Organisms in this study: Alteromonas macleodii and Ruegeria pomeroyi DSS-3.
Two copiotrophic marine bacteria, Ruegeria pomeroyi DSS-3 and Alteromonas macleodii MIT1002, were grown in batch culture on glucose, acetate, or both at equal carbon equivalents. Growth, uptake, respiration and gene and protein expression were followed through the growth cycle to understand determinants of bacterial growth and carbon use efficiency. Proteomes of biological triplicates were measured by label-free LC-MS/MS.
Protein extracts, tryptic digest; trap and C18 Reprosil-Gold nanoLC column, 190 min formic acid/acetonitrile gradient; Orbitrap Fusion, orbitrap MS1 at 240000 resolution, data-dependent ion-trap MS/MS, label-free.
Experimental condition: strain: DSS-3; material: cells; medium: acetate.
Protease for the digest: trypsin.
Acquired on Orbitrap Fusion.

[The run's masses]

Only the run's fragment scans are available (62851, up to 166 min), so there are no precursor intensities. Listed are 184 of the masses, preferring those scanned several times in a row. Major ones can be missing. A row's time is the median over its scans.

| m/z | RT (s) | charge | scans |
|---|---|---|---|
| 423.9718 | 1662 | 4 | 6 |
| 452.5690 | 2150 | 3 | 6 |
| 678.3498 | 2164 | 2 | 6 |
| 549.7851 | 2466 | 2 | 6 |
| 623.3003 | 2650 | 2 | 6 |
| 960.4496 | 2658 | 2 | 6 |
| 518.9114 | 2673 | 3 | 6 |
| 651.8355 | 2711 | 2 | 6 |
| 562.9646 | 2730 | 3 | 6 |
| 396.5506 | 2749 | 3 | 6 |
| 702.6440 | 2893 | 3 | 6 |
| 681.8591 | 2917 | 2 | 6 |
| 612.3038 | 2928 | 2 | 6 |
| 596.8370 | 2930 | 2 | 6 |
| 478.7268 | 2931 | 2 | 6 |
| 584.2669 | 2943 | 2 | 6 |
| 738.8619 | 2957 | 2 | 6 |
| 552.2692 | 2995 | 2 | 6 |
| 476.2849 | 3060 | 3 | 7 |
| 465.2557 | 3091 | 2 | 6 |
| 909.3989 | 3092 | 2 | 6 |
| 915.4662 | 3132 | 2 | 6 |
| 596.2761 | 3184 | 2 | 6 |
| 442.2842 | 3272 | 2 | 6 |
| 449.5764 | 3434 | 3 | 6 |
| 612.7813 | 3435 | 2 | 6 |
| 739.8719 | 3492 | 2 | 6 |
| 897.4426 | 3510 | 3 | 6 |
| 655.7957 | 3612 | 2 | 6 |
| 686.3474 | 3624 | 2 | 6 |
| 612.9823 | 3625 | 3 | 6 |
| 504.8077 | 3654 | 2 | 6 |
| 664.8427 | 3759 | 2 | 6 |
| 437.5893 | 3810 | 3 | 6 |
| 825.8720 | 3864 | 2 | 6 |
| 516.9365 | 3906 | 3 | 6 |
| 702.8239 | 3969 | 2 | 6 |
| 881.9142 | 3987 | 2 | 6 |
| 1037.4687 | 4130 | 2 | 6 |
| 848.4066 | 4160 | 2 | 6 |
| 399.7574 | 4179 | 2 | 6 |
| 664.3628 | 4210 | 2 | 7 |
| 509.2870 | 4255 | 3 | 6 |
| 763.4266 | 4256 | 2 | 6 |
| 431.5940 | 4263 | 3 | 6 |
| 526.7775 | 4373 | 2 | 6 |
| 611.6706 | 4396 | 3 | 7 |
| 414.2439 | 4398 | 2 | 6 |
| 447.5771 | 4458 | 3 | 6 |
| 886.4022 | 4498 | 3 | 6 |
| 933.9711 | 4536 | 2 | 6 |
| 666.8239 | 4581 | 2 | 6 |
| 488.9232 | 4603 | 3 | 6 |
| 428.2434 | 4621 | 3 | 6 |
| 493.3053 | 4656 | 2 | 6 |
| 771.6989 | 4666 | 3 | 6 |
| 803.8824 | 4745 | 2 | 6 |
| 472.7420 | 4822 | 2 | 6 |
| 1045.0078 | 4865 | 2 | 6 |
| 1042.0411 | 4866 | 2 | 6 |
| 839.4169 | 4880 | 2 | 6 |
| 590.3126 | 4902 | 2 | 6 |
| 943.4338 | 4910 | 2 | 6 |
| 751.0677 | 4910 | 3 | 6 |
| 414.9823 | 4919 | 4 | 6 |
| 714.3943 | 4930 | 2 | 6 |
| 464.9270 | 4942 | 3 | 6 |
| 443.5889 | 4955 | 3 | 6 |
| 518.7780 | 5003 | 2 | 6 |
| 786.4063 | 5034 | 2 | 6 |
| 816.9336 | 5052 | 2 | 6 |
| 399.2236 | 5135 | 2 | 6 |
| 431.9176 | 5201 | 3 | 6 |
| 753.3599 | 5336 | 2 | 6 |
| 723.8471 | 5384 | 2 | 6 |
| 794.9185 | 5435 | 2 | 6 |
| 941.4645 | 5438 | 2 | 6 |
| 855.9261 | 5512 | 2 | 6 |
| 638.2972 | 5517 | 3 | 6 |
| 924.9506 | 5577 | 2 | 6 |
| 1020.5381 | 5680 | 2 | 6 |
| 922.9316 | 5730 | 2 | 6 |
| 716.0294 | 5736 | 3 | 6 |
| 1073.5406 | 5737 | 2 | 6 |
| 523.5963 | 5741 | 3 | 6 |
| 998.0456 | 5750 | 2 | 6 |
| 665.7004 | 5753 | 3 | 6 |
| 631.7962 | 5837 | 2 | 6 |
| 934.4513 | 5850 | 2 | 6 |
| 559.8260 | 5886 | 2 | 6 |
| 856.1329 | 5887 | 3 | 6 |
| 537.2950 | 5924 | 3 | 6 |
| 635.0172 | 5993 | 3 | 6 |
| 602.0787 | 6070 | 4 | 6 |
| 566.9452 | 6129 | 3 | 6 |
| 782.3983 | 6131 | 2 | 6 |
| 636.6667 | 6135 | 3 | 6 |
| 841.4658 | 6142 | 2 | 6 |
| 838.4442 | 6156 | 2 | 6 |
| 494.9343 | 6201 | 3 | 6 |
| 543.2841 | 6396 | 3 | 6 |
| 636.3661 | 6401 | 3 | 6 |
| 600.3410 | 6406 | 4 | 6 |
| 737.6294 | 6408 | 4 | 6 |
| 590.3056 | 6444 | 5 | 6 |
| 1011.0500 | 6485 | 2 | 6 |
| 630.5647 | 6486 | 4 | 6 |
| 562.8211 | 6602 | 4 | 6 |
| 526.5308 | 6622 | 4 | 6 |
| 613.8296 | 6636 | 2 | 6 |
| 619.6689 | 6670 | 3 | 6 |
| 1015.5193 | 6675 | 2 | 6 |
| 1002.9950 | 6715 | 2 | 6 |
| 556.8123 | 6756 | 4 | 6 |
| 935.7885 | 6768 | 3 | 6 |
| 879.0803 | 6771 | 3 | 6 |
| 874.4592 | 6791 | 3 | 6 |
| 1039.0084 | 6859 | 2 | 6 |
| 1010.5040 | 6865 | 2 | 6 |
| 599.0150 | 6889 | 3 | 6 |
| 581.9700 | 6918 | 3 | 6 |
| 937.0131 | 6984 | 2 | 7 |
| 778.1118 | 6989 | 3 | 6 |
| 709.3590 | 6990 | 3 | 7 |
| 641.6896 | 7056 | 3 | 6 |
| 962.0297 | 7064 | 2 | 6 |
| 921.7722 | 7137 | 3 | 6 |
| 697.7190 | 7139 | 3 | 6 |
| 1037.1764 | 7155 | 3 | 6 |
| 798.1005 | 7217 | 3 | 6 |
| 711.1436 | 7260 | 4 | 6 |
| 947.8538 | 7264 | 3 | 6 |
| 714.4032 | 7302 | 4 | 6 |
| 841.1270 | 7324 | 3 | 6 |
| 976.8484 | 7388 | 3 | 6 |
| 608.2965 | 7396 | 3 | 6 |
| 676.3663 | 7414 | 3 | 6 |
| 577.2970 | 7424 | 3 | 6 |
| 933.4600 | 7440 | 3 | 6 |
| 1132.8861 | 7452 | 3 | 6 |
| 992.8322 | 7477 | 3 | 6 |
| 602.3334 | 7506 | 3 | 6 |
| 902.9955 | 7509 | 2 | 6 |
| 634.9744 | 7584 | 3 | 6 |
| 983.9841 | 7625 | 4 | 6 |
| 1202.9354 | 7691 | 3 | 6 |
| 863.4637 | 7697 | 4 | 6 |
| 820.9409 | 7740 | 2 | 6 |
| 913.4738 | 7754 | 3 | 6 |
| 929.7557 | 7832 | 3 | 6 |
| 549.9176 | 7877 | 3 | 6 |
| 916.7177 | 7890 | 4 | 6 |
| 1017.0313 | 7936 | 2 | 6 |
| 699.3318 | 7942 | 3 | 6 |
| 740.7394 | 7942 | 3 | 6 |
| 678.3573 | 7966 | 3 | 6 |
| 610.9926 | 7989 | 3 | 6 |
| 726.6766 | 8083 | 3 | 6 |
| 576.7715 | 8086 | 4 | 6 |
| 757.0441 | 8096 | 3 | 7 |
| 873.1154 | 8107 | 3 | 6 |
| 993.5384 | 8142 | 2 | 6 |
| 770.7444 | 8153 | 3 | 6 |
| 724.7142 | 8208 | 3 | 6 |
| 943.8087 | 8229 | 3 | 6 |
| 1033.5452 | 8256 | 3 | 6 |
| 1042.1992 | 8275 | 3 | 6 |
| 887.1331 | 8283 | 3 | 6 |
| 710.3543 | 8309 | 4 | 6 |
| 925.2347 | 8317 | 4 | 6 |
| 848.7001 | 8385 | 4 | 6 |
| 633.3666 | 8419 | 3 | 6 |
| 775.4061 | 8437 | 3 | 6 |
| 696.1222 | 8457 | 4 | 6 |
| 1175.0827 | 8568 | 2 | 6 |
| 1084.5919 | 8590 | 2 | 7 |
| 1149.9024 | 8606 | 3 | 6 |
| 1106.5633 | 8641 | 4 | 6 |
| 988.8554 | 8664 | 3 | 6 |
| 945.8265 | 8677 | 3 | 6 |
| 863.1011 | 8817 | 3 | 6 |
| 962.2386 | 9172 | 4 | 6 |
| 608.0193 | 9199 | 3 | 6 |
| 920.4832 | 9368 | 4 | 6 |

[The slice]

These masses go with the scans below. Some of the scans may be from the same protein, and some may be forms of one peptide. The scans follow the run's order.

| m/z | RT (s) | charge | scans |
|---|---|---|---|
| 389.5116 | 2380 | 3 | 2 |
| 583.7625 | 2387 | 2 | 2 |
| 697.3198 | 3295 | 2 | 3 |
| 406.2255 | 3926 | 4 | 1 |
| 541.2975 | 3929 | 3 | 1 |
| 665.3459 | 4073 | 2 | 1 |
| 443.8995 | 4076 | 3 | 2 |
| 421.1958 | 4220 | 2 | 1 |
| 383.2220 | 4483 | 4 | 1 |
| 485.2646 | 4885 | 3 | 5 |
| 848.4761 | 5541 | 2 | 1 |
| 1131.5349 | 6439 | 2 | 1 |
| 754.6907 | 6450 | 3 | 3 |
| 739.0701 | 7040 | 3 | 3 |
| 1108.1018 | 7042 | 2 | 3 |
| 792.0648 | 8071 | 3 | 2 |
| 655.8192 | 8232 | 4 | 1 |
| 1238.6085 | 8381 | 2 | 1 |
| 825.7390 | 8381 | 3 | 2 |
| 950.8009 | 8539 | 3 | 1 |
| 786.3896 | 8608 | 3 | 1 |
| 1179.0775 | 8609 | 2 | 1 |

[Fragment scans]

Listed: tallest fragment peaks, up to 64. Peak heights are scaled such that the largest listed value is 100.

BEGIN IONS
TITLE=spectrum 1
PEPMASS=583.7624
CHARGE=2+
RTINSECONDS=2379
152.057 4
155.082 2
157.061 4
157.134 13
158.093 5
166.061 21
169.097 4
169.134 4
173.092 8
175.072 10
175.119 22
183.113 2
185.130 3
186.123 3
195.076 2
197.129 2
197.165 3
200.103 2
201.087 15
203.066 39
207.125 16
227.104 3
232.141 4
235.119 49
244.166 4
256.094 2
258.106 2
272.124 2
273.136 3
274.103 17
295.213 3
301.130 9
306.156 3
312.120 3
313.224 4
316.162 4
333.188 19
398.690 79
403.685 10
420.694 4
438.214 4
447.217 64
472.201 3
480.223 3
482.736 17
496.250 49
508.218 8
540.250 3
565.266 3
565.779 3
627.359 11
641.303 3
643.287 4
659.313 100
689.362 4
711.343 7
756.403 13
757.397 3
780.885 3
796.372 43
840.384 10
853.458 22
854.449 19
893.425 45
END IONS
Candidate: SDAPHYYTGR, probability 0.99
Explained peaks:
  175.119 y1
  232.141 y2
  333.188 y3
  496.250 y4
  659.313 y5
  796.372 y6
  398.690 y6++
  893.425 y7
  447.217 y7++
  482.736 y8++
  540.250 y9++
  203.066 b2
  274.103 b3
  508.218 b5
  158.093 y1-NH3
  316.162 y3-NH3
  641.303 y5-H2O
  438.214 y7-H2O++
  256.094 b3-H2O
  175.072 a2
  480.223 a5
  169.097 int(AP)
  207.125 int(PH-CO)
  235.119 int(PH)
  273.136 int(HY-CO)
  301.130 int(HY)
  306.156 int(APH)

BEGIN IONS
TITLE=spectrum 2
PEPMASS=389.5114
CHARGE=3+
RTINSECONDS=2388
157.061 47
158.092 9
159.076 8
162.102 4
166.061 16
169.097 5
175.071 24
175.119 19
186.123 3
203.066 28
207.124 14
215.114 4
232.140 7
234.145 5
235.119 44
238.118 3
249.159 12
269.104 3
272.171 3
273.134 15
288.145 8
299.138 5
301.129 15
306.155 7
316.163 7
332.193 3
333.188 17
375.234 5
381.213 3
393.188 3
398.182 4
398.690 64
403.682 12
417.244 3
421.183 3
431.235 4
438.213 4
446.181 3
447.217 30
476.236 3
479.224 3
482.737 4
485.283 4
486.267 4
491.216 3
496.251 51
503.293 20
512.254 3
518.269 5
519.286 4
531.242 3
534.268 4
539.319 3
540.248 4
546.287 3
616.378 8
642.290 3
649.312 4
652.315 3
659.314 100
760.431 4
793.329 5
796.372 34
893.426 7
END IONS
Same neutral mass as scan 1, at another charge and at about the same time. Shared peaks include scan 1's y4, y5, y6, y6++, y7, y7++, y8++ and y9++.
Candidate: SDAPHYYTGR, probability 0.99
Explained peaks:
  175.119 y1
  232.140 y2
  333.188 y3
  496.251 y4
  659.314 y5
  796.372 y6
  398.690 y6++
  893.426 y7
  447.217 y7++
  482.737 y8++
  540.248 y9++
  203.066 b2
  158.092 y1-NH3
  215.114 y2-NH3
  316.163 y3-NH3
  479.224 y4-NH3
  642.290 y5-NH3
  438.213 y7-H2O++
  531.242 y9-H2O++
  175.071 a2
  159.076 int(TG)
  169.097 int(AP)
  207.124 int(PH-CO)
  235.119 int(PH)
  273.134 int(HY-CO)
  301.129 int(HY)
  306.155 int(APH)
  398.182 int(PHY)
  421.183 int(DAPH)

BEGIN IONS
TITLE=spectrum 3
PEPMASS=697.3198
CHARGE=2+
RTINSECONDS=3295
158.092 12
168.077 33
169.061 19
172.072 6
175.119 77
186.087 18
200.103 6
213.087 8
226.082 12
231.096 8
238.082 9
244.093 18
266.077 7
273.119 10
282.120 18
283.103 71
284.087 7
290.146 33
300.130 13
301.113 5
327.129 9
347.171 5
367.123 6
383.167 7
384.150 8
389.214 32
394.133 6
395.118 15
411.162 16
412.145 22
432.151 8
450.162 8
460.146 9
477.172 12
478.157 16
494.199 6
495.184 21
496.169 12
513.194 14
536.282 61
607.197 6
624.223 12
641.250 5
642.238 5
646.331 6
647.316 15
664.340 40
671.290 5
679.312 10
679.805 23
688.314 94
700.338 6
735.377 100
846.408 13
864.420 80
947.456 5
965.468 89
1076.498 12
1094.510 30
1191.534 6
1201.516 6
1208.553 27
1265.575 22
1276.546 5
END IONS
Candidate: QGNETEAQFVDR, probability 0.99
Explained peaks:
  175.119 y1
  290.146 y2
  389.214 y3
  536.282 y4
  664.340 y5
  735.377 y6
  864.420 y7
  965.468 y8
  1094.510 y9
  1208.553 y10
  1265.575 y11
  186.087 b2
  300.130 b3
  273.119 y2-NH3
  646.331 y5-H2O
  647.316 y5-NH3
  846.408 y7-H2O
  947.456 y8-H2O
  1076.498 y9-H2O
  1191.534 y10-NH3
  168.077 b2-H2O
  169.061 b2-NH3
  282.120 b3-H2O
  283.103 b3-NH3
  411.162 b4-H2O
  412.145 b4-NH3
  513.194 b5-NH3
  641.250 b6-H2O
  642.238 b6-NH3
  1201.516 b11-H2O
  158.092 a2
  688.314 precursor-H2O++
  172.072 int(GN)
  200.103 int(AQ)
  213.087 int(ET-H2O)
  226.082 int(NE-H2O)
  231.096 int(ET)
  244.093 int(NE)
  301.113 int(GNE)
  347.171 int(AQF)

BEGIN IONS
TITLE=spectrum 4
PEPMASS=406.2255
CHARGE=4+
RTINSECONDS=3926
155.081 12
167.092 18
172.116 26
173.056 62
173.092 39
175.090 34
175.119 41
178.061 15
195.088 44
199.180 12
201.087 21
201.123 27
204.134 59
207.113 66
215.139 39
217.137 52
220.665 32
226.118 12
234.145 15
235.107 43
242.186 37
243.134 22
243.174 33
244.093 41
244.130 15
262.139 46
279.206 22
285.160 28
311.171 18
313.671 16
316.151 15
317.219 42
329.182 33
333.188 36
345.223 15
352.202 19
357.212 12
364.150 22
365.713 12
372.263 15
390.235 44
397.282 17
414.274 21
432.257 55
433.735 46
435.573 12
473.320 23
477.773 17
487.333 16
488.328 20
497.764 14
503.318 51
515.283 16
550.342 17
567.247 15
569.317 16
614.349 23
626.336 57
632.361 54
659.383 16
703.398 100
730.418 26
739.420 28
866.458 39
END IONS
Candidate: LKTAVDGAYAELKDK, probability 0.99
Explained peaks:
  262.139 y2
  390.235 y3
  503.318 y4
  632.361 y5
  703.398 y6
  352.202 y6++
  866.458 y7
  433.735 y7++
  497.764 y9++
  242.186 b2
  414.274 b4
  244.130 y2-H2O
  614.349 y5-H2O
  244.093 int(DGA)
  357.212 int(LKD)
  364.150 int(YAE)

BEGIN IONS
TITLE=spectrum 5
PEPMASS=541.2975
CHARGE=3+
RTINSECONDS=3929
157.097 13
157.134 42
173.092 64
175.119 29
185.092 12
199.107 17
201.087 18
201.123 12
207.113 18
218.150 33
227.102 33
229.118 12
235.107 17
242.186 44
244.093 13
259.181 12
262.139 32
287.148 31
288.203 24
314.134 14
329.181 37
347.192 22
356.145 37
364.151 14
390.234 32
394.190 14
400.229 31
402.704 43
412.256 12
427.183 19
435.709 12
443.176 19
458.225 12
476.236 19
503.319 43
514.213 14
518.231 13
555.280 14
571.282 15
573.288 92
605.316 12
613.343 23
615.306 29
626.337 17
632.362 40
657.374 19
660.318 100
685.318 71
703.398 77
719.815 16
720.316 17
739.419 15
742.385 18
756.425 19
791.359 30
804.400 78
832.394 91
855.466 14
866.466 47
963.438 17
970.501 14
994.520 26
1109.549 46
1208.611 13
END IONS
The same neutral mass as scan 4, in a different charge state and at about the same time. Shared peaks include scan 4's b2, y2, y3, y4, y5, y6 and y7.
Candidate: LKTAVDGAYAELKDK, probability 0.99
Explained peaks:
  262.139 y2
  390.234 y3
  503.319 y4
  632.362 y5
  703.398 y6
  866.466 y7
  994.520 y9
  1109.549 y10
  555.280 y10++
  1208.611 y11
  242.186 b2
  756.425 b8
  244.093 int(DGA)
  364.151 int(YAE)
Probable co-eluting peptide: ALDRDNFMSPEEAK, charge 3, m/z 541.59; its peaks: y2 218.150, y3 347.192, y4 476.236, b5 571.282, y5 573.288, y6 660.318, y7 791.359, b7 832.394, b8 963.438

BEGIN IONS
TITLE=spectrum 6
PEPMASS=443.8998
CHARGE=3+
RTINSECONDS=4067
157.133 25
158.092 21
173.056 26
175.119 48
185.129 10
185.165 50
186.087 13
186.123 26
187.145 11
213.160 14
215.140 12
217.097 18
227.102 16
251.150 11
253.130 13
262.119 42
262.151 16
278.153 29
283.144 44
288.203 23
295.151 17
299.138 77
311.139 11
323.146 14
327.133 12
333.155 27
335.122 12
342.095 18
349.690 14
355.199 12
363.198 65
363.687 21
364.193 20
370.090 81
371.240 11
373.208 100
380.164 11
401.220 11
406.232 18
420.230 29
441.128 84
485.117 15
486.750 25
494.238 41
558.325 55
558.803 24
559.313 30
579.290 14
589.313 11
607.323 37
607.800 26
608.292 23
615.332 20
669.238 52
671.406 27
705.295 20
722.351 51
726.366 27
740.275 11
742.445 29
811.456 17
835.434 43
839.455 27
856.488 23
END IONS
Candidate: YYFNAIGKPEK, probability 0.99
Explained peaks:
  373.208 y3
  558.325 y5
  671.406 y6
  742.445 y7
  856.488 y8
  327.133 b2
  355.199 y3-H2O
  839.455 y8-NH3
  420.230 y8-NH3++
  299.138 a2
  333.155 int(FNA)

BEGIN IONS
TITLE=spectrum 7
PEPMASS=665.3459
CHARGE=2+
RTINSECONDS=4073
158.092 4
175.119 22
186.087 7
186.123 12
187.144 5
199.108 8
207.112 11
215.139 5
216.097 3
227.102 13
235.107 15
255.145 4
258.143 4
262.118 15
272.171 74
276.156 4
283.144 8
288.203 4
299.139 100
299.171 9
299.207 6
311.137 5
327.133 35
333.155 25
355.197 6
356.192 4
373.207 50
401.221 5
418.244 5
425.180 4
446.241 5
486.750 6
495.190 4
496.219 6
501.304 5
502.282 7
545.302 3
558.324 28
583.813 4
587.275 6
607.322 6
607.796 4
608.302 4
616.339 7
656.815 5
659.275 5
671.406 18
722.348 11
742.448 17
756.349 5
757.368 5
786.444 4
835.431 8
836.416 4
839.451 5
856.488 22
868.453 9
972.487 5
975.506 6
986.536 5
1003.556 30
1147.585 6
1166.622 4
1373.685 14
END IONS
Same neutral mass as scan 6, in a different charge state and at about the same time. The peaks in common include that scan's b2, y3, y5, y6, y7 and y8.
Candidate: YYFNAIGKPEK, probability 0.99
Explained peaks:
  276.156 y2
  373.207 y3
  501.304 y4
  558.324 y5
  671.406 y6
  742.448 y7
  856.488 y8
  1003.556 y9
  502.282 y9++
  1166.622 y10
  583.813 y10++
  327.133 b2
  659.275 b5
  258.143 y2-H2O
  355.197 y3-H2O
  986.536 y9-NH3
  299.139 a2
  158.092 int(NA-CO)
  186.087 int(NA)
  186.123 int(GK)
  199.108 int(PE-CO)
  227.102 int(PE)
  262.118 int(FN)
  283.144 int(YF-CO)
  299.171 int(NAI)
  299.207 int(IGK)
  311.137 int(YF)
  333.155 int(FNA)
  356.192 int(NAIG)
  425.180 int(YFN)
  446.241 int(FNAI)
  496.219 int(YFNA)

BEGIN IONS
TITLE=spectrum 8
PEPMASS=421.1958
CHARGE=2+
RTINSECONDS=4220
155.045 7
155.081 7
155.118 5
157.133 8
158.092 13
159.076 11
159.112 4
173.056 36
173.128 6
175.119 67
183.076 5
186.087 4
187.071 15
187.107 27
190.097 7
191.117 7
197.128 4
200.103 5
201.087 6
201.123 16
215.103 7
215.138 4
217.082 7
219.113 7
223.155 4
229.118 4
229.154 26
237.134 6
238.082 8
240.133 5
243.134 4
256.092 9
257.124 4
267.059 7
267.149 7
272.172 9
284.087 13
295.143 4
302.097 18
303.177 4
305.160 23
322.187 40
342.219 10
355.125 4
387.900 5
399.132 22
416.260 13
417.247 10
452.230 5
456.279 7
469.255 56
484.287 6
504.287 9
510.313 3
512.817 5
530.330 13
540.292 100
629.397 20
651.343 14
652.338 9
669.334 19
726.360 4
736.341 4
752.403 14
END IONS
Candidate: DGEAFFR, probability 0.99
Explained peaks:
  175.119 y1
  322.187 y2
  469.255 y3
  540.292 y4
  669.334 y5
  726.360 y6
  173.056 b2
  302.097 b3
  158.092 y1-NH3
  305.160 y2-NH3
  452.230 y3-NH3
  155.045 b2-H2O
  284.087 b3-H2O
  355.125 b4-H2O
  159.076 int(GE-CO)
  183.076 int(EA-H2O)
  187.071 int(GE)
  191.117 int(AF-CO)
  201.087 int(EA)
  219.113 int(AF)
  267.149 int(FF-CO)
  295.143 int(FF)

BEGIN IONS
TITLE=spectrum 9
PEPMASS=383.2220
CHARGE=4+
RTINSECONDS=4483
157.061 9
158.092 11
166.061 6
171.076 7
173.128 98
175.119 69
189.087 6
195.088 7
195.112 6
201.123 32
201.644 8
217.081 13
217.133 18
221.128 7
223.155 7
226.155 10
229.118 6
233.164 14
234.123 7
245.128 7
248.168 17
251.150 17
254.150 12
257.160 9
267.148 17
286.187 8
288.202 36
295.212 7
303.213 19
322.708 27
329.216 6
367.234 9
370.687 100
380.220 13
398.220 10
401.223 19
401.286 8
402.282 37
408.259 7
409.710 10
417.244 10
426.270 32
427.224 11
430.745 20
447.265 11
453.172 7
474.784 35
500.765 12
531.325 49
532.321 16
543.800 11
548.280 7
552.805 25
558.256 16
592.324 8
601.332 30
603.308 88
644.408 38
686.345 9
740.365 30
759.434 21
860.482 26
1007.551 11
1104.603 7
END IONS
Candidate: SIKPPFTDIEVKR, probability 0.99
Explained peaks:
  175.119 y1
  303.213 y2
  402.282 y3
  201.644 y3++
  531.325 y4
  644.408 y5
  322.708 y5++
  759.434 y6
  380.220 y6++
  860.482 y7
  430.745 y7++
  1007.551 y8
  1104.603 y9
  552.805 y9++
  601.332 y10++
  401.223 y10+++
  201.123 b2
  329.216 b3
  426.270 b4
  158.092 y1-NH3
  286.187 y2-NH3
  257.160 y4-H2O++
  543.800 y9-H2O++
  592.324 y10-H2O++
  408.259 b4-H2O
  173.128 a2
  189.087 int(TD-CO)
  195.112 int(PP)
  217.081 int(TD)
  217.133 int(PF-CO)
  226.155 int(KP)
  229.118 int(DI)
  245.128 int(PF)
  558.256 int(PPFTD)

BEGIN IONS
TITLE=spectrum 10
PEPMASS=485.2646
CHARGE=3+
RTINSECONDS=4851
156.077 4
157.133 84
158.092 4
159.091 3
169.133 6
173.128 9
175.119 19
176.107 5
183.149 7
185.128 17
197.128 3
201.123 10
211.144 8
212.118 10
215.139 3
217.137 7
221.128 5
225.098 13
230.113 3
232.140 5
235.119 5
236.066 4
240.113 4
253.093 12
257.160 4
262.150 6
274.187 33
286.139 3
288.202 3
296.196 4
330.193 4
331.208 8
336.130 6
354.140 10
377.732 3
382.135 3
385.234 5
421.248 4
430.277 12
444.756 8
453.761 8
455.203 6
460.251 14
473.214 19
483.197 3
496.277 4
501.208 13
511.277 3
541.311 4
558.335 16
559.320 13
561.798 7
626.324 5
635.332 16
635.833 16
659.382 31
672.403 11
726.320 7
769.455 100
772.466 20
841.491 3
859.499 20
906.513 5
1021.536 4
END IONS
Candidate: AIFTDHPLVGEVR, probability 0.99
Explained peaks:
  175.119 y1
  274.187 y2
  460.251 y4
  559.320 y5
  672.403 y6
  769.455 y7
  385.234 y7++
  906.513 y8
  453.761 y8++
  1021.536 y9
  511.277 y9++
  561.798 y10++
  635.332 y11++
  185.128 b2
  158.092 y1-NH3
  257.160 y2-NH3
  541.311 y5-H2O
  444.756 y8-H2O++
  626.324 y11-H2O++
  157.133 a2
  183.149 int(PL-CO)
  211.144 int(PL)
  225.098 int(DH-CO)
  235.119 int(HP)
  253.093 int(DH)
  286.139 int(VGE)
  336.130 int(TDH-H2O)
  354.140 int(TDH)
  496.277 int(PLVGE)
  501.208 int(FTDH)
  635.833 y11++ isotope

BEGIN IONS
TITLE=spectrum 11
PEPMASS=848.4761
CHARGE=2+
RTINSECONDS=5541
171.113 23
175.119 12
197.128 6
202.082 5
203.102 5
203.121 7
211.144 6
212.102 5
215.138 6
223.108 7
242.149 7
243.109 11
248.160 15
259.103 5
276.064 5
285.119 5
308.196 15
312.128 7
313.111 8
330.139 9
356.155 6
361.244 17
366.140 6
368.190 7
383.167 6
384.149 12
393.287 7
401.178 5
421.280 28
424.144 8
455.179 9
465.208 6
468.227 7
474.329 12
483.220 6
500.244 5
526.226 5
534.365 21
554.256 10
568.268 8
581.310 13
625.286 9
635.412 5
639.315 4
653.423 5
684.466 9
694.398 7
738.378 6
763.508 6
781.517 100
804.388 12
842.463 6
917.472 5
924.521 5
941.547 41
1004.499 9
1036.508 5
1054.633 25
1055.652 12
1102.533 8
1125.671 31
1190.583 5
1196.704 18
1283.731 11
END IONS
Candidate: AVAGNSAALC(cam)PPLIITK, probability 0.99
Explained peaks:
  248.160 y2
  361.244 y3
  474.329 y4
  684.466 y6
  781.517 y7
  941.547 y8
  1054.633 y9
  1125.671 y10
  1196.704 y11
  1283.731 y12
  171.113 b2
  242.149 b3
  500.244 b6
  763.508 y7-H2O
  924.521 y8-NH3
  483.220 b6-NH3
  554.256 b7-NH3
  625.286 b8-NH3
  738.378 b9-NH3
  197.128 int(IT-H2O)
  202.082 int(NS)
  211.144 int(PL)
  215.138 int(IT)
  243.109 int(AGN)
  259.103 int(GNS)
  308.196 int(PPL)
  330.139 int(AGNS)
  421.280 int(PPLI)
  468.227 int(LC(cam)PP)
  534.365 int(PPLII)
  635.412 int(PPLIIT)
Probable co-eluting peptide: MVC(cam)DWSIGTDQIDR, charge 2, m/z 848.37; its peaks: y1 175.119, y7 804.388, y8 917.472, y9 1004.499, y10 1190.583

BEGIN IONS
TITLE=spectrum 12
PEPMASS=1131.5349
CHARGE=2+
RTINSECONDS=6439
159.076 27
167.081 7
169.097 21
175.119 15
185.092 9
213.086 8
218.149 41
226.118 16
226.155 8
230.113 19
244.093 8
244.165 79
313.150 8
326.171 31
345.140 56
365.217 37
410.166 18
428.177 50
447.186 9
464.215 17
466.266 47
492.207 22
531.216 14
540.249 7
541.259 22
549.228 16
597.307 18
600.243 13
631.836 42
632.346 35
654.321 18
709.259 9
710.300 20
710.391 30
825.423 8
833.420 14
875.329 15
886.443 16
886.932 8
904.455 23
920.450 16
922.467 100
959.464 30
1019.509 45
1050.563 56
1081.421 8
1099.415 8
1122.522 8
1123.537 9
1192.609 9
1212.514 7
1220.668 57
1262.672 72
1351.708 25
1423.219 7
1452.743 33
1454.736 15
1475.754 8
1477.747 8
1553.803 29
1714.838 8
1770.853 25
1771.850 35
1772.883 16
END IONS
Candidate: TGADFGC(cam)TTMGIKPDLMTFAK, probability 0.99
Explained peaks:
  218.149 y2
  365.217 y3
  466.266 y4
  597.307 y5
  710.391 y6
  825.423 y7
  922.467 y8
  1050.563 y9
  1220.668 y11
  1351.708 y12
  1452.743 y13
  1553.803 y14
  1770.853 y16
  959.464 y17++
  159.076 b2
  230.113 b3
  345.140 b4
  492.207 b5
  549.228 b6
  709.259 b7
  1099.415 b11
  904.455 y8-H2O
  531.216 b6-H2O
  464.215 a5
  1122.522 precursor-H2O++
  185.092 int(PD-CO)
  213.086 int(PD)
  226.155 int(KP)
  244.093 int(GAD)
  326.171 int(PDL)
  1771.850 y16 isotope

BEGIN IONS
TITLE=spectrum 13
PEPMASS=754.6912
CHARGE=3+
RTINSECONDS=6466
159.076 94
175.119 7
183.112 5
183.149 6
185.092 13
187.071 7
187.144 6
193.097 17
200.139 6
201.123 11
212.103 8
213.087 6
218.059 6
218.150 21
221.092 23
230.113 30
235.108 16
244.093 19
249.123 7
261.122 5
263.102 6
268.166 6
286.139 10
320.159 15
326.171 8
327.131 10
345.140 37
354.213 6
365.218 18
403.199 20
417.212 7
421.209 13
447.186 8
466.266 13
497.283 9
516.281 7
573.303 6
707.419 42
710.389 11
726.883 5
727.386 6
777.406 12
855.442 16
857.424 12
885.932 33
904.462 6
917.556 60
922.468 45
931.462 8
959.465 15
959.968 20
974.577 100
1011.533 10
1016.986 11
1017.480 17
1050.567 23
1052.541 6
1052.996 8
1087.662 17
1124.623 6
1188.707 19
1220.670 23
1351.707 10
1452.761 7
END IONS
Same neutral mass as scan 12, at another charge and at about the same time. Recurring here: that scan's y4, y6, y8, y9, y11, y12, y13 and y17++.
Candidate: TGADFGC(cam)TTMGIKPDLMTFAK, probability 0.99
Explained peaks:
  218.150 y2
  365.218 y3
  183.112 y3++
  466.266 y4
  710.389 y6
  922.468 y8
  1050.567 y9
  1220.670 y11
  1351.707 y12
  1452.761 y13
  726.883 y13++
  777.406 y14++
  857.424 y15++
  885.932 y16++
  959.465 y17++
  1016.986 y18++
  159.076 b2
  230.113 b3
  345.140 b4
  200.139 y2-H2O
  201.123 y2-NH3
  904.462 y8-H2O
  212.103 b3-H2O
  327.131 b4-H2O
  185.092 int(PD-CO)
  187.071 int(AD)
  213.087 int(PD)
  218.059 int(GC(cam))
  235.108 int(DF-CO)
  244.093 int(GAD)
  249.123 int(TF)
  263.102 int(DF)
  320.159 int(TFA)
  326.171 int(PDL)
  403.199 int(TMGI)
  727.386 y13++ isotope
  959.968 y17++ isotope
  1017.480 y18++ isotope

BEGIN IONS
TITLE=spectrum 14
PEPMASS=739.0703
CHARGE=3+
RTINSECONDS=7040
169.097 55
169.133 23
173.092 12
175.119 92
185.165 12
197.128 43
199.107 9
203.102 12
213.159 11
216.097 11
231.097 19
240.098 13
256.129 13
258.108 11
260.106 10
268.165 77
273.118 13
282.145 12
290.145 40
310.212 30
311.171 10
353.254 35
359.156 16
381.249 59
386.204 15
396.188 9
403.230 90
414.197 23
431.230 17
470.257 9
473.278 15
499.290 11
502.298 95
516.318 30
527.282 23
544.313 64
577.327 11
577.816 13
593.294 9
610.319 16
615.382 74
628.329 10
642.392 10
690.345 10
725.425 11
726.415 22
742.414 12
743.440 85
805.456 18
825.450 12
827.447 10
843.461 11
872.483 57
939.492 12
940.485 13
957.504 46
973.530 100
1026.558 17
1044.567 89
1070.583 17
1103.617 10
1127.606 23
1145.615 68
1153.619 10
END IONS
Candidate: APVIYPTTNLTATEQLVLDR, probability 0.99
Explained peaks:
  175.119 y1
  290.145 y2
  403.230 y3
  502.298 y4
  615.382 y5
  743.440 y6
  872.483 y7
  973.530 y8
  1044.567 y9
  1145.615 y10
  169.097 b2
  268.165 b3
  381.249 b4
  544.313 b5
  742.414 b7
  843.461 b8
  957.504 b9
  1070.583 b10
  273.118 y2-NH3
  386.204 y3-NH3
  725.425 y6-H2O
  726.415 y6-NH3
  1026.558 y9-H2O
  1127.606 y10-H2O
  827.447 y15-H2O++
  825.450 b8-H2O
  939.492 b9-H2O
  940.485 b9-NH3
  1153.619 b11-H2O
  353.254 a4
  516.318 a5
  169.133 int(PV-CO)
  173.092 int(TA)
  185.165 int(VI-CO)
  197.128 int(PV)
  199.107 int(PT)
  203.102 int(TT)
  213.159 int(VI)
  216.097 int(TN)
  231.097 int(TE)
  240.098 int(EQ-H2O)
  258.108 int(EQ)
  310.212 int(PVI)
  359.156 int(TEQ)
  414.197 int(PTTN)
  470.257 int(EQLV)
  473.278 int(PVIY)
  527.282 int(PTTNL)
  628.329 int(PTTNLT)

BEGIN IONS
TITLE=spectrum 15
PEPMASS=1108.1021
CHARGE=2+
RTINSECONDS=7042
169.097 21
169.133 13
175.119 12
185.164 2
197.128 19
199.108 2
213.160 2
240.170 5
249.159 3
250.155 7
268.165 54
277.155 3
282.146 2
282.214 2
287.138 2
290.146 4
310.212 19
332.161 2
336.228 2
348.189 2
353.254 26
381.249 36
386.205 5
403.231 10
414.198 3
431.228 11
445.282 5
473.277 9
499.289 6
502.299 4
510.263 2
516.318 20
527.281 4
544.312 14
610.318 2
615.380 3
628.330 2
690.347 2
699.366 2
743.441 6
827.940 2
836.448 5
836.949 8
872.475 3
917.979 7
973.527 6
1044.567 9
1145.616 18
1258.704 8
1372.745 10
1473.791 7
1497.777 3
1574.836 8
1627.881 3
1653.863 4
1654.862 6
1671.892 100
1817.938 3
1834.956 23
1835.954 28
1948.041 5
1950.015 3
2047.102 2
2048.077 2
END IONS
Same neutral mass as scan 14, in a different charge state and at about the same time. The peaks in common include scan 14's y3, y4, y5, y6, y7, y8, y9 and y10.
Candidate: APVIYPTTNLTATEQLVLDR, probability 0.99
Explained peaks:
  175.119 y1
  290.146 y2
  403.231 y3
  502.299 y4
  615.380 y5
  743.441 y6
  872.475 y7
  973.527 y8
  1044.567 y9
  1145.616 y10
  1258.704 y11
  1372.745 y12
  1473.791 y13
  1574.836 y14
  1671.892 y15
  836.448 y15++
  1834.956 y16
  917.979 y16++
  1948.041 y17
  2047.102 y18
  169.097 b2
  268.165 b3
  381.249 b4
  544.312 b5
  386.205 y3-NH3
  1654.862 y15-NH3
  827.940 y15-NH3++
  1817.938 y16-NH3
  250.155 b3-H2O
  240.170 a3
  353.254 a4
  516.318 a5
  169.133 int(PV-CO)
  185.164 int(VI-CO)
  197.128 int(PV)
  199.108 int(PT)
  213.160 int(VI)
  249.159 int(IY-CO)
  277.155 int(IY)
  310.212 int(PVI)
  414.198 int(PTTN)
  473.277 int(PVIY)
  527.281 int(PTTNL)
  628.330 int(PTTNLT)
  836.949 y15++ isotope
  1835.954 y16 isotope

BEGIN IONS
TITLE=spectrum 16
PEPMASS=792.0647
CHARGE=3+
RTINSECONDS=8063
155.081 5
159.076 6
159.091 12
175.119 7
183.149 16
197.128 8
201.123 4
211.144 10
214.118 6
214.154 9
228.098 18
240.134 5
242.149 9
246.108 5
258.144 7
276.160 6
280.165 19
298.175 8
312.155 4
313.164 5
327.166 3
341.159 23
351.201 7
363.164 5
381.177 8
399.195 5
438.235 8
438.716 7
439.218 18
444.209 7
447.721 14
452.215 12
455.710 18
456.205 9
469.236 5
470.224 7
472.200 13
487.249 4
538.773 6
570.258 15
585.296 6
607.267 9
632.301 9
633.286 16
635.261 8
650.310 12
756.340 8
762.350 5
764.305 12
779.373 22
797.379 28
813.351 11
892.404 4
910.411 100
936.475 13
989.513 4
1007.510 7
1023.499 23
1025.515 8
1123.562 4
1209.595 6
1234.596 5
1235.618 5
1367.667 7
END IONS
Candidate: QLSSAYFPISASVIPGWMYEK, probability 0.99
Explained peaks:
  276.160 y2
  439.218 y3
  570.258 y4
  756.340 y5
  813.351 y6
  910.411 y7
  455.710 y7++
  1023.499 y8
  1209.595 y10
  1367.667 y12
  1123.562 y20++
  242.149 b2
  487.249 b5
  650.310 b6
  797.379 b7
  1007.510 b9
  258.144 y2-H2O
  892.404 y7-H2O
  312.155 b3-NH3
  469.236 b5-H2O
  470.224 b5-NH3
  632.301 b6-H2O
  633.286 b6-NH3
  779.373 b7-H2O
  989.513 b9-H2O
  1234.596 b12-H2O
  214.154 a2
  155.081 int(PG)
  159.076 int(SA)
  183.149 int(PI-CO)
  201.123 int(LS)
  211.144 int(PI)
  228.098 int(SSA-H2O)
  246.108 int(SSA)
  280.165 int(PIS-H2O)
  298.175 int(PIS)
  341.159 int(PGW)
  472.200 int(PGWM)
  635.261 int(PGWMY)
  764.305 int(PGWMYE)
  159.091 imm(W)

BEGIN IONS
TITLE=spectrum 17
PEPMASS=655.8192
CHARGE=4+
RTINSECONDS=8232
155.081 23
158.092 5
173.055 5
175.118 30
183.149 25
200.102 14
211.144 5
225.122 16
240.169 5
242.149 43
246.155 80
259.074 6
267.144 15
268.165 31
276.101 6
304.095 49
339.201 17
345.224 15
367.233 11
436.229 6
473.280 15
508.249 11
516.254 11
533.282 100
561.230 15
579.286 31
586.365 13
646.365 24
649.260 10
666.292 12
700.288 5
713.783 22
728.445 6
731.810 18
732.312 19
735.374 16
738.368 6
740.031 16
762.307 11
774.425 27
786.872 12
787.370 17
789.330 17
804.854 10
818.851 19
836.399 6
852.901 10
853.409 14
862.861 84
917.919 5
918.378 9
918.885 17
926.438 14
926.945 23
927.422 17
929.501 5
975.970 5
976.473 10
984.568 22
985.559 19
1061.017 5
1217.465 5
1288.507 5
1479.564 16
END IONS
Candidate: no reliable match

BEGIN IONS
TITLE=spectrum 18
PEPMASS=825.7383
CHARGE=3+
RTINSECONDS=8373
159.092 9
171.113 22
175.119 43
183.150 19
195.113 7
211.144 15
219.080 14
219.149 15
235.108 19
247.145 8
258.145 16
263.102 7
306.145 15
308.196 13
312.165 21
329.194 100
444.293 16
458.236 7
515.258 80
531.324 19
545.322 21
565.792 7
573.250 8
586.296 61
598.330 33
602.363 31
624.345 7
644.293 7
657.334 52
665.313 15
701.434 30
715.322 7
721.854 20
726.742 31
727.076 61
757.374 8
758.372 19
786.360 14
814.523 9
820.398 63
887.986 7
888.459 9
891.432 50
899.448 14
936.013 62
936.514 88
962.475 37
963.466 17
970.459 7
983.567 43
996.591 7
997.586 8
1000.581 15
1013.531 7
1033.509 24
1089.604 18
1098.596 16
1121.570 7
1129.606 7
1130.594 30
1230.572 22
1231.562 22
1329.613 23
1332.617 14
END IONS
Candidate: SGLEGEAAALSDEVLAAAYAAGEPGR, probability 0.99
Explained peaks:
  175.119 y1
  329.194 y3
  458.236 y4
  515.258 y5
  586.296 y6
  657.334 y7
  820.398 y8
  891.432 y9
  962.475 y10
  1033.509 y11
  258.145 b3
  573.250 b6
  644.293 b7
  715.322 b8
  786.360 b9
  899.448 b10
  1329.613 b14
  312.165 y3-NH3
  758.372 a9
  171.113 int(GL)
  235.108 int(AY)
  306.145 int(AAY)

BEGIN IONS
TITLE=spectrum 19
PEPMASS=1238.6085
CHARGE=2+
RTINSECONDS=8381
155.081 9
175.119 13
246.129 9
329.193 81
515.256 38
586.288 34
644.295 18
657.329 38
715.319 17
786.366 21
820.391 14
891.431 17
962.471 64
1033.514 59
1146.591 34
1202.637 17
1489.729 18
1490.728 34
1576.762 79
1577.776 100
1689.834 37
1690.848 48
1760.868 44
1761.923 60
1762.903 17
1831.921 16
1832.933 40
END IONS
Candidate: SGLEGEAAALSDEVLAAAYAAGEPGR with an M+1 precursor, probability 0.99
Explained peaks:
  175.119 y1
  329.193 y3
  515.256 y5
  586.288 y6
  657.329 y7
  820.391 y8
  891.431 y9
  962.471 y10
  1033.514 y11
  1146.591 y12
  1489.729 y15
  1576.762 y16
  1689.834 y17
  1760.868 y18
  1831.921 y19
  644.295 b7
  715.319 b8
  786.366 b9
  155.081 int(PG)
  1490.728 y15 isotope
  1577.776 y16 isotope
  1690.848 y17 isotope
  1832.933 y19 isotope

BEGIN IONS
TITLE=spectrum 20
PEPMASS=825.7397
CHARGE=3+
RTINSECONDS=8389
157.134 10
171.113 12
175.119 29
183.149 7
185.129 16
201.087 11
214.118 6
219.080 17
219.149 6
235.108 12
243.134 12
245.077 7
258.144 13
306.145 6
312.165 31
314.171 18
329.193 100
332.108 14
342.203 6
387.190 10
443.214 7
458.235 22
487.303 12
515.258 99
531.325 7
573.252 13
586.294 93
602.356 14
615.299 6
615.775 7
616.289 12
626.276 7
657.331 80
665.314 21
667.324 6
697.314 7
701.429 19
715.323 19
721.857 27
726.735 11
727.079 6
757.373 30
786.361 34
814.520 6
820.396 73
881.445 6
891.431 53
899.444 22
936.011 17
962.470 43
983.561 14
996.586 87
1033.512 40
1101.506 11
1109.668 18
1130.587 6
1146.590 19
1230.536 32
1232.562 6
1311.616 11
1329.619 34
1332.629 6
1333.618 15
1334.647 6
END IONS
Same precursor as scan 18 and at about the same time. The peaks in common include scan 18's y4, y5, y6, y7, y8, y9, y10 and y11.
Candidate: SGLEGEAAALSDEVLAAAYAAGEPGR, probability 0.99
Explained peaks:
  175.119 y1
  329.193 y3
  458.235 y4
  515.258 y5
  586.294 y6
  657.331 y7
  820.396 y8
  891.431 y9
  962.470 y10
  1033.512 y11
  1146.590 y12
  258.144 b3
  387.190 b4
  573.252 b6
  715.323 b8
  786.361 b9
  899.444 b10
  1101.506 b12
  1329.619 b14
  312.165 y3-NH3
  626.276 b7-H2O
  697.314 b8-H2O
  881.445 b10-H2O
  1311.616 b14-H2O
  157.134 int(AL-CO)
  171.113 int(GL)
  185.129 int(AL)
  201.087 int(EA)
  214.118 int(AAA)
  235.108 int(AY)
  243.134 int(LE)
  245.077 int(DE)
  306.145 int(AAY)
  332.108 int(SDE)
  342.203 int(EVL)

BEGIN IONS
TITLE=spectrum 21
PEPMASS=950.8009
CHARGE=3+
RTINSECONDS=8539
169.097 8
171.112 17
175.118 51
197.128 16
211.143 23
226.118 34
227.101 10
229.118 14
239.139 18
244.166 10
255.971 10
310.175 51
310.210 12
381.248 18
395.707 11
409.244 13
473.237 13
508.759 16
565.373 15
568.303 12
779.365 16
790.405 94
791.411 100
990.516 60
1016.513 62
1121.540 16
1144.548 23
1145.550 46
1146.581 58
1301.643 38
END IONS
Candidate: LGVPFLDSDAEIESAANMSIPEIFER, probability 0.60; alternatively other, probability 0.40
Explained peaks:
  175.118 y1
  226.118 y3++
  790.405 y6
  395.707 y6++
  990.516 y8
  171.112 b2
  1144.548 b11
  473.237 int(PFLD)

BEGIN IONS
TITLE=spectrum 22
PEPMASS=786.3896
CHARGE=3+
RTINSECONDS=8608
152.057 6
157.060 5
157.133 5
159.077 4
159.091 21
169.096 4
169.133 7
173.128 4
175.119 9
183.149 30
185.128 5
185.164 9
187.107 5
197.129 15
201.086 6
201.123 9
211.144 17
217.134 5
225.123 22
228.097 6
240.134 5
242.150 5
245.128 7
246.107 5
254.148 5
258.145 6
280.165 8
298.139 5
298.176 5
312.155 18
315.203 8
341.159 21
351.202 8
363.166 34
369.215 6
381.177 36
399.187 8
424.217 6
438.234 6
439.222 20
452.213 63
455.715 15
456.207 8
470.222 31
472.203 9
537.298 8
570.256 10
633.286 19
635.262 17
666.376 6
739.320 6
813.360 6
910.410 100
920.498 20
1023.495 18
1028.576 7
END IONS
Compared with scan 16, the neutral mass is about 17.03 Da lighter. Recurring here: scan 16's y3, y4, y6, y7, y7++ and y8. Shifted by that mass: scan 16's b2 to 225.123, b5 to 470.222, b6 to 633.286.
Candidate: (pyro)-QLSSAYFPISASVIPGWMYEK, probability 0.99
Explained peaks:
  439.222 y3
  570.256 y4
  813.360 y6
  910.410 y7
  455.715 y7++
  1023.495 y8
  225.123 b2
  312.155 b3
  399.187 b4
  470.222 b5
  633.286 b6
  258.145 y2-H2O
  739.320 y5-NH3
  381.177 b4-H2O
  452.213 b5-H2O
  197.129 a2
  159.077 int(SA)
  169.096 int(SV-H2O)
  173.128 int(LS-CO)
  183.149 int(PI-CO)
  187.107 int(SV)
  201.123 int(LS)
  211.144 int(PI)
  217.134 int(FP-CO)
  228.097 int(SSA-H2O)
  245.128 int(FP)
  246.107 int(SSA)
  280.165 int(PIS-H2O)
  298.176 int(PIS)
  341.159 int(PGW)
  369.215 int(PISA)
  472.203 int(PGWM)
  635.262 int(PGWMY)
  159.091 imm(W)

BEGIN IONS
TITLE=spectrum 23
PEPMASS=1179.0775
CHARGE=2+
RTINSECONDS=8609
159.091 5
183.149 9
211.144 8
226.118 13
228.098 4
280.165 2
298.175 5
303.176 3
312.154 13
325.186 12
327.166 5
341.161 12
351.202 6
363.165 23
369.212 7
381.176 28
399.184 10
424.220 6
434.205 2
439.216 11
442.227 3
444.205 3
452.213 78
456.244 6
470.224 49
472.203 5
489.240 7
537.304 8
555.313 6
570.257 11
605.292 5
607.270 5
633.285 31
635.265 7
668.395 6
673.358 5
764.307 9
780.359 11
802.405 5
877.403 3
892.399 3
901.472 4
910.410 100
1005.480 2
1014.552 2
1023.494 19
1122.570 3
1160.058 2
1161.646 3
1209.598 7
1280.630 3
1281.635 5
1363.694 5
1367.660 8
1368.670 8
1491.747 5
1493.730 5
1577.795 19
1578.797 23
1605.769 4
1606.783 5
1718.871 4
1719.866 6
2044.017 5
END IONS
The same neutral mass as scan 22, in a different charge state and at about the same time. Recurring here: scan 22's b3, b4, b5, b6, y3, y4, y7 and y8.
Candidate: (pyro)-QLSSAYFPISASVIPGWMYEK, probability 0.99
Explained peaks:
  439.216 y3
  570.257 y4
  910.410 y7
  1023.494 y8
  1122.570 y9
  1209.598 y10
  1280.630 y11
  1367.660 y12
  1577.795 y14
  312.154 b3
  399.184 b4
  470.224 b5
  633.285 b6
  780.359 b7
  877.403 b8
  892.399 y7-H2O
  1005.480 y8-H2O
  381.176 b4-H2O
  452.213 b5-H2O
  442.227 a5
  605.292 a6
  183.149 int(PI-CO)
  211.144 int(PI)
  280.165 int(PIS-H2O)
  298.175 int(PIS)
  341.161 int(PGW)
  369.212 int(PISA)
  456.244 int(PISAS)
  472.203 int(PGWM)
  555.313 int(PISASV)
  635.265 int(PGWMY)
  764.307 int(PGWMYE)
  159.091 imm(W)
  1368.670 y12 isotope
  1578.797 y14 isotope
Probable co-eluting peptide: LTAFVNSTPDFTAQPQVINGASDFLVEALGEAGR, charge 3, m/z 1179.26; its peaks: y3 303.176, y5 489.240, y7 673.358, y8 802.405, y9 901.472, y10 1014.552, y15 1491.747, b14 1493.730, y17 1718.871

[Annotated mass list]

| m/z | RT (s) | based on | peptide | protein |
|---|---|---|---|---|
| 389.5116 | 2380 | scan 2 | SDAPHYYTGR | Aminotransferase, class III family (Q5LU89) |
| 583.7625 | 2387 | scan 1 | SDAPHYYTGR | Aminotransferase, class III family (Q5LU89) |
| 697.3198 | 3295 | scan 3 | QGNETEAQFVDR | Aminotransferase, class III family (Q5LU89) |
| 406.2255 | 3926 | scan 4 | LKTAVDGAYAELKDK | Aminotransferase, class III family (Q5LU89) |
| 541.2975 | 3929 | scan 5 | LKTAVDGAYAELKDK | Aminotransferase, class III family (Q5LU89) |
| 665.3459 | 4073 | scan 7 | YYFNAIGKPEK | Aminotransferase, class III family (Q5LU89) |
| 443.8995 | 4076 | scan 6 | YYFNAIGKPEK | Aminotransferase, class III family (Q5LU89) |
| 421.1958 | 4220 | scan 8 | DGEAFFR | aroK |
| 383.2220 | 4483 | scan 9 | SIKPPFTDIEVKR | opuD |
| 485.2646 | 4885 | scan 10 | AIFTDHPLVGEVR | Aminotransferase, class III family (Q5LU89) |
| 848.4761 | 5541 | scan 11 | AVAGNSAALC(cam)PPLIITK | Aminotransferase, class III family (Q5LU89) |
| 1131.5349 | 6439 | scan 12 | TGADFGC(cam)TTMGIKPDLMTFAK | Aminotransferase, class III family (Q5LU89) |
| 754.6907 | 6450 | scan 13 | TGADFGC(cam)TTMGIKPDLMTFAK | Aminotransferase, class III family (Q5LU89) |
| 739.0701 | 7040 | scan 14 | APVIYPTTNLTATEQLVLDR | Aminotransferase, class III family (Q5LU89) |
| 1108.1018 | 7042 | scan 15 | APVIYPTTNLTATEQLVLDR | Aminotransferase, class III family (Q5LU89) |
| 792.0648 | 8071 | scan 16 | QLSSAYFPISASVIPGWMYEK | Aminotransferase, class III family (Q5LU89) |
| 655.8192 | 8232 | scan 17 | unlabelled | - |
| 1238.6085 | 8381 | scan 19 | SGLEGEAAALSDEVLAAAYAAGEPGR with an M+1 precursor | opuD |
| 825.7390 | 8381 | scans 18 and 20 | SGLEGEAAALSDEVLAAAYAAGEPGR | opuD |
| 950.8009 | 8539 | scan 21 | LGVPFLDSDAEIESAANMSIPEIFER (uncertain) | aroK, if the peptide is right |
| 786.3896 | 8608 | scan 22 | (pyro)-QLSSAYFPISASVIPGWMYEK | Aminotransferase, class III family (Q5LU89) |
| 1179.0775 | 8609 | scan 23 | (pyro)-QLSSAYFPISASVIPGWMYEK | Aminotransferase, class III family (Q5LU89) |

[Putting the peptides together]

- Scans 1, 2, 3, 4, 5, 6, 7, 10, 11, 12, 13, 14, 15, 16, 22 and 23: 9 peptides of Aminotransferase, class III family (SPO1166, Q5LU89). These scans cover residues 2-21, 116-126, 168-189, 254-295, 351-363, 405-421 and 431-445 of its 450 residues.
- Scans 9, 18, 19 and 20: 2 peptides of Glycine betaine transporter (opuD, Q5LNL7). These scans cover residues 2-14 and 373-398 of its 611 residues.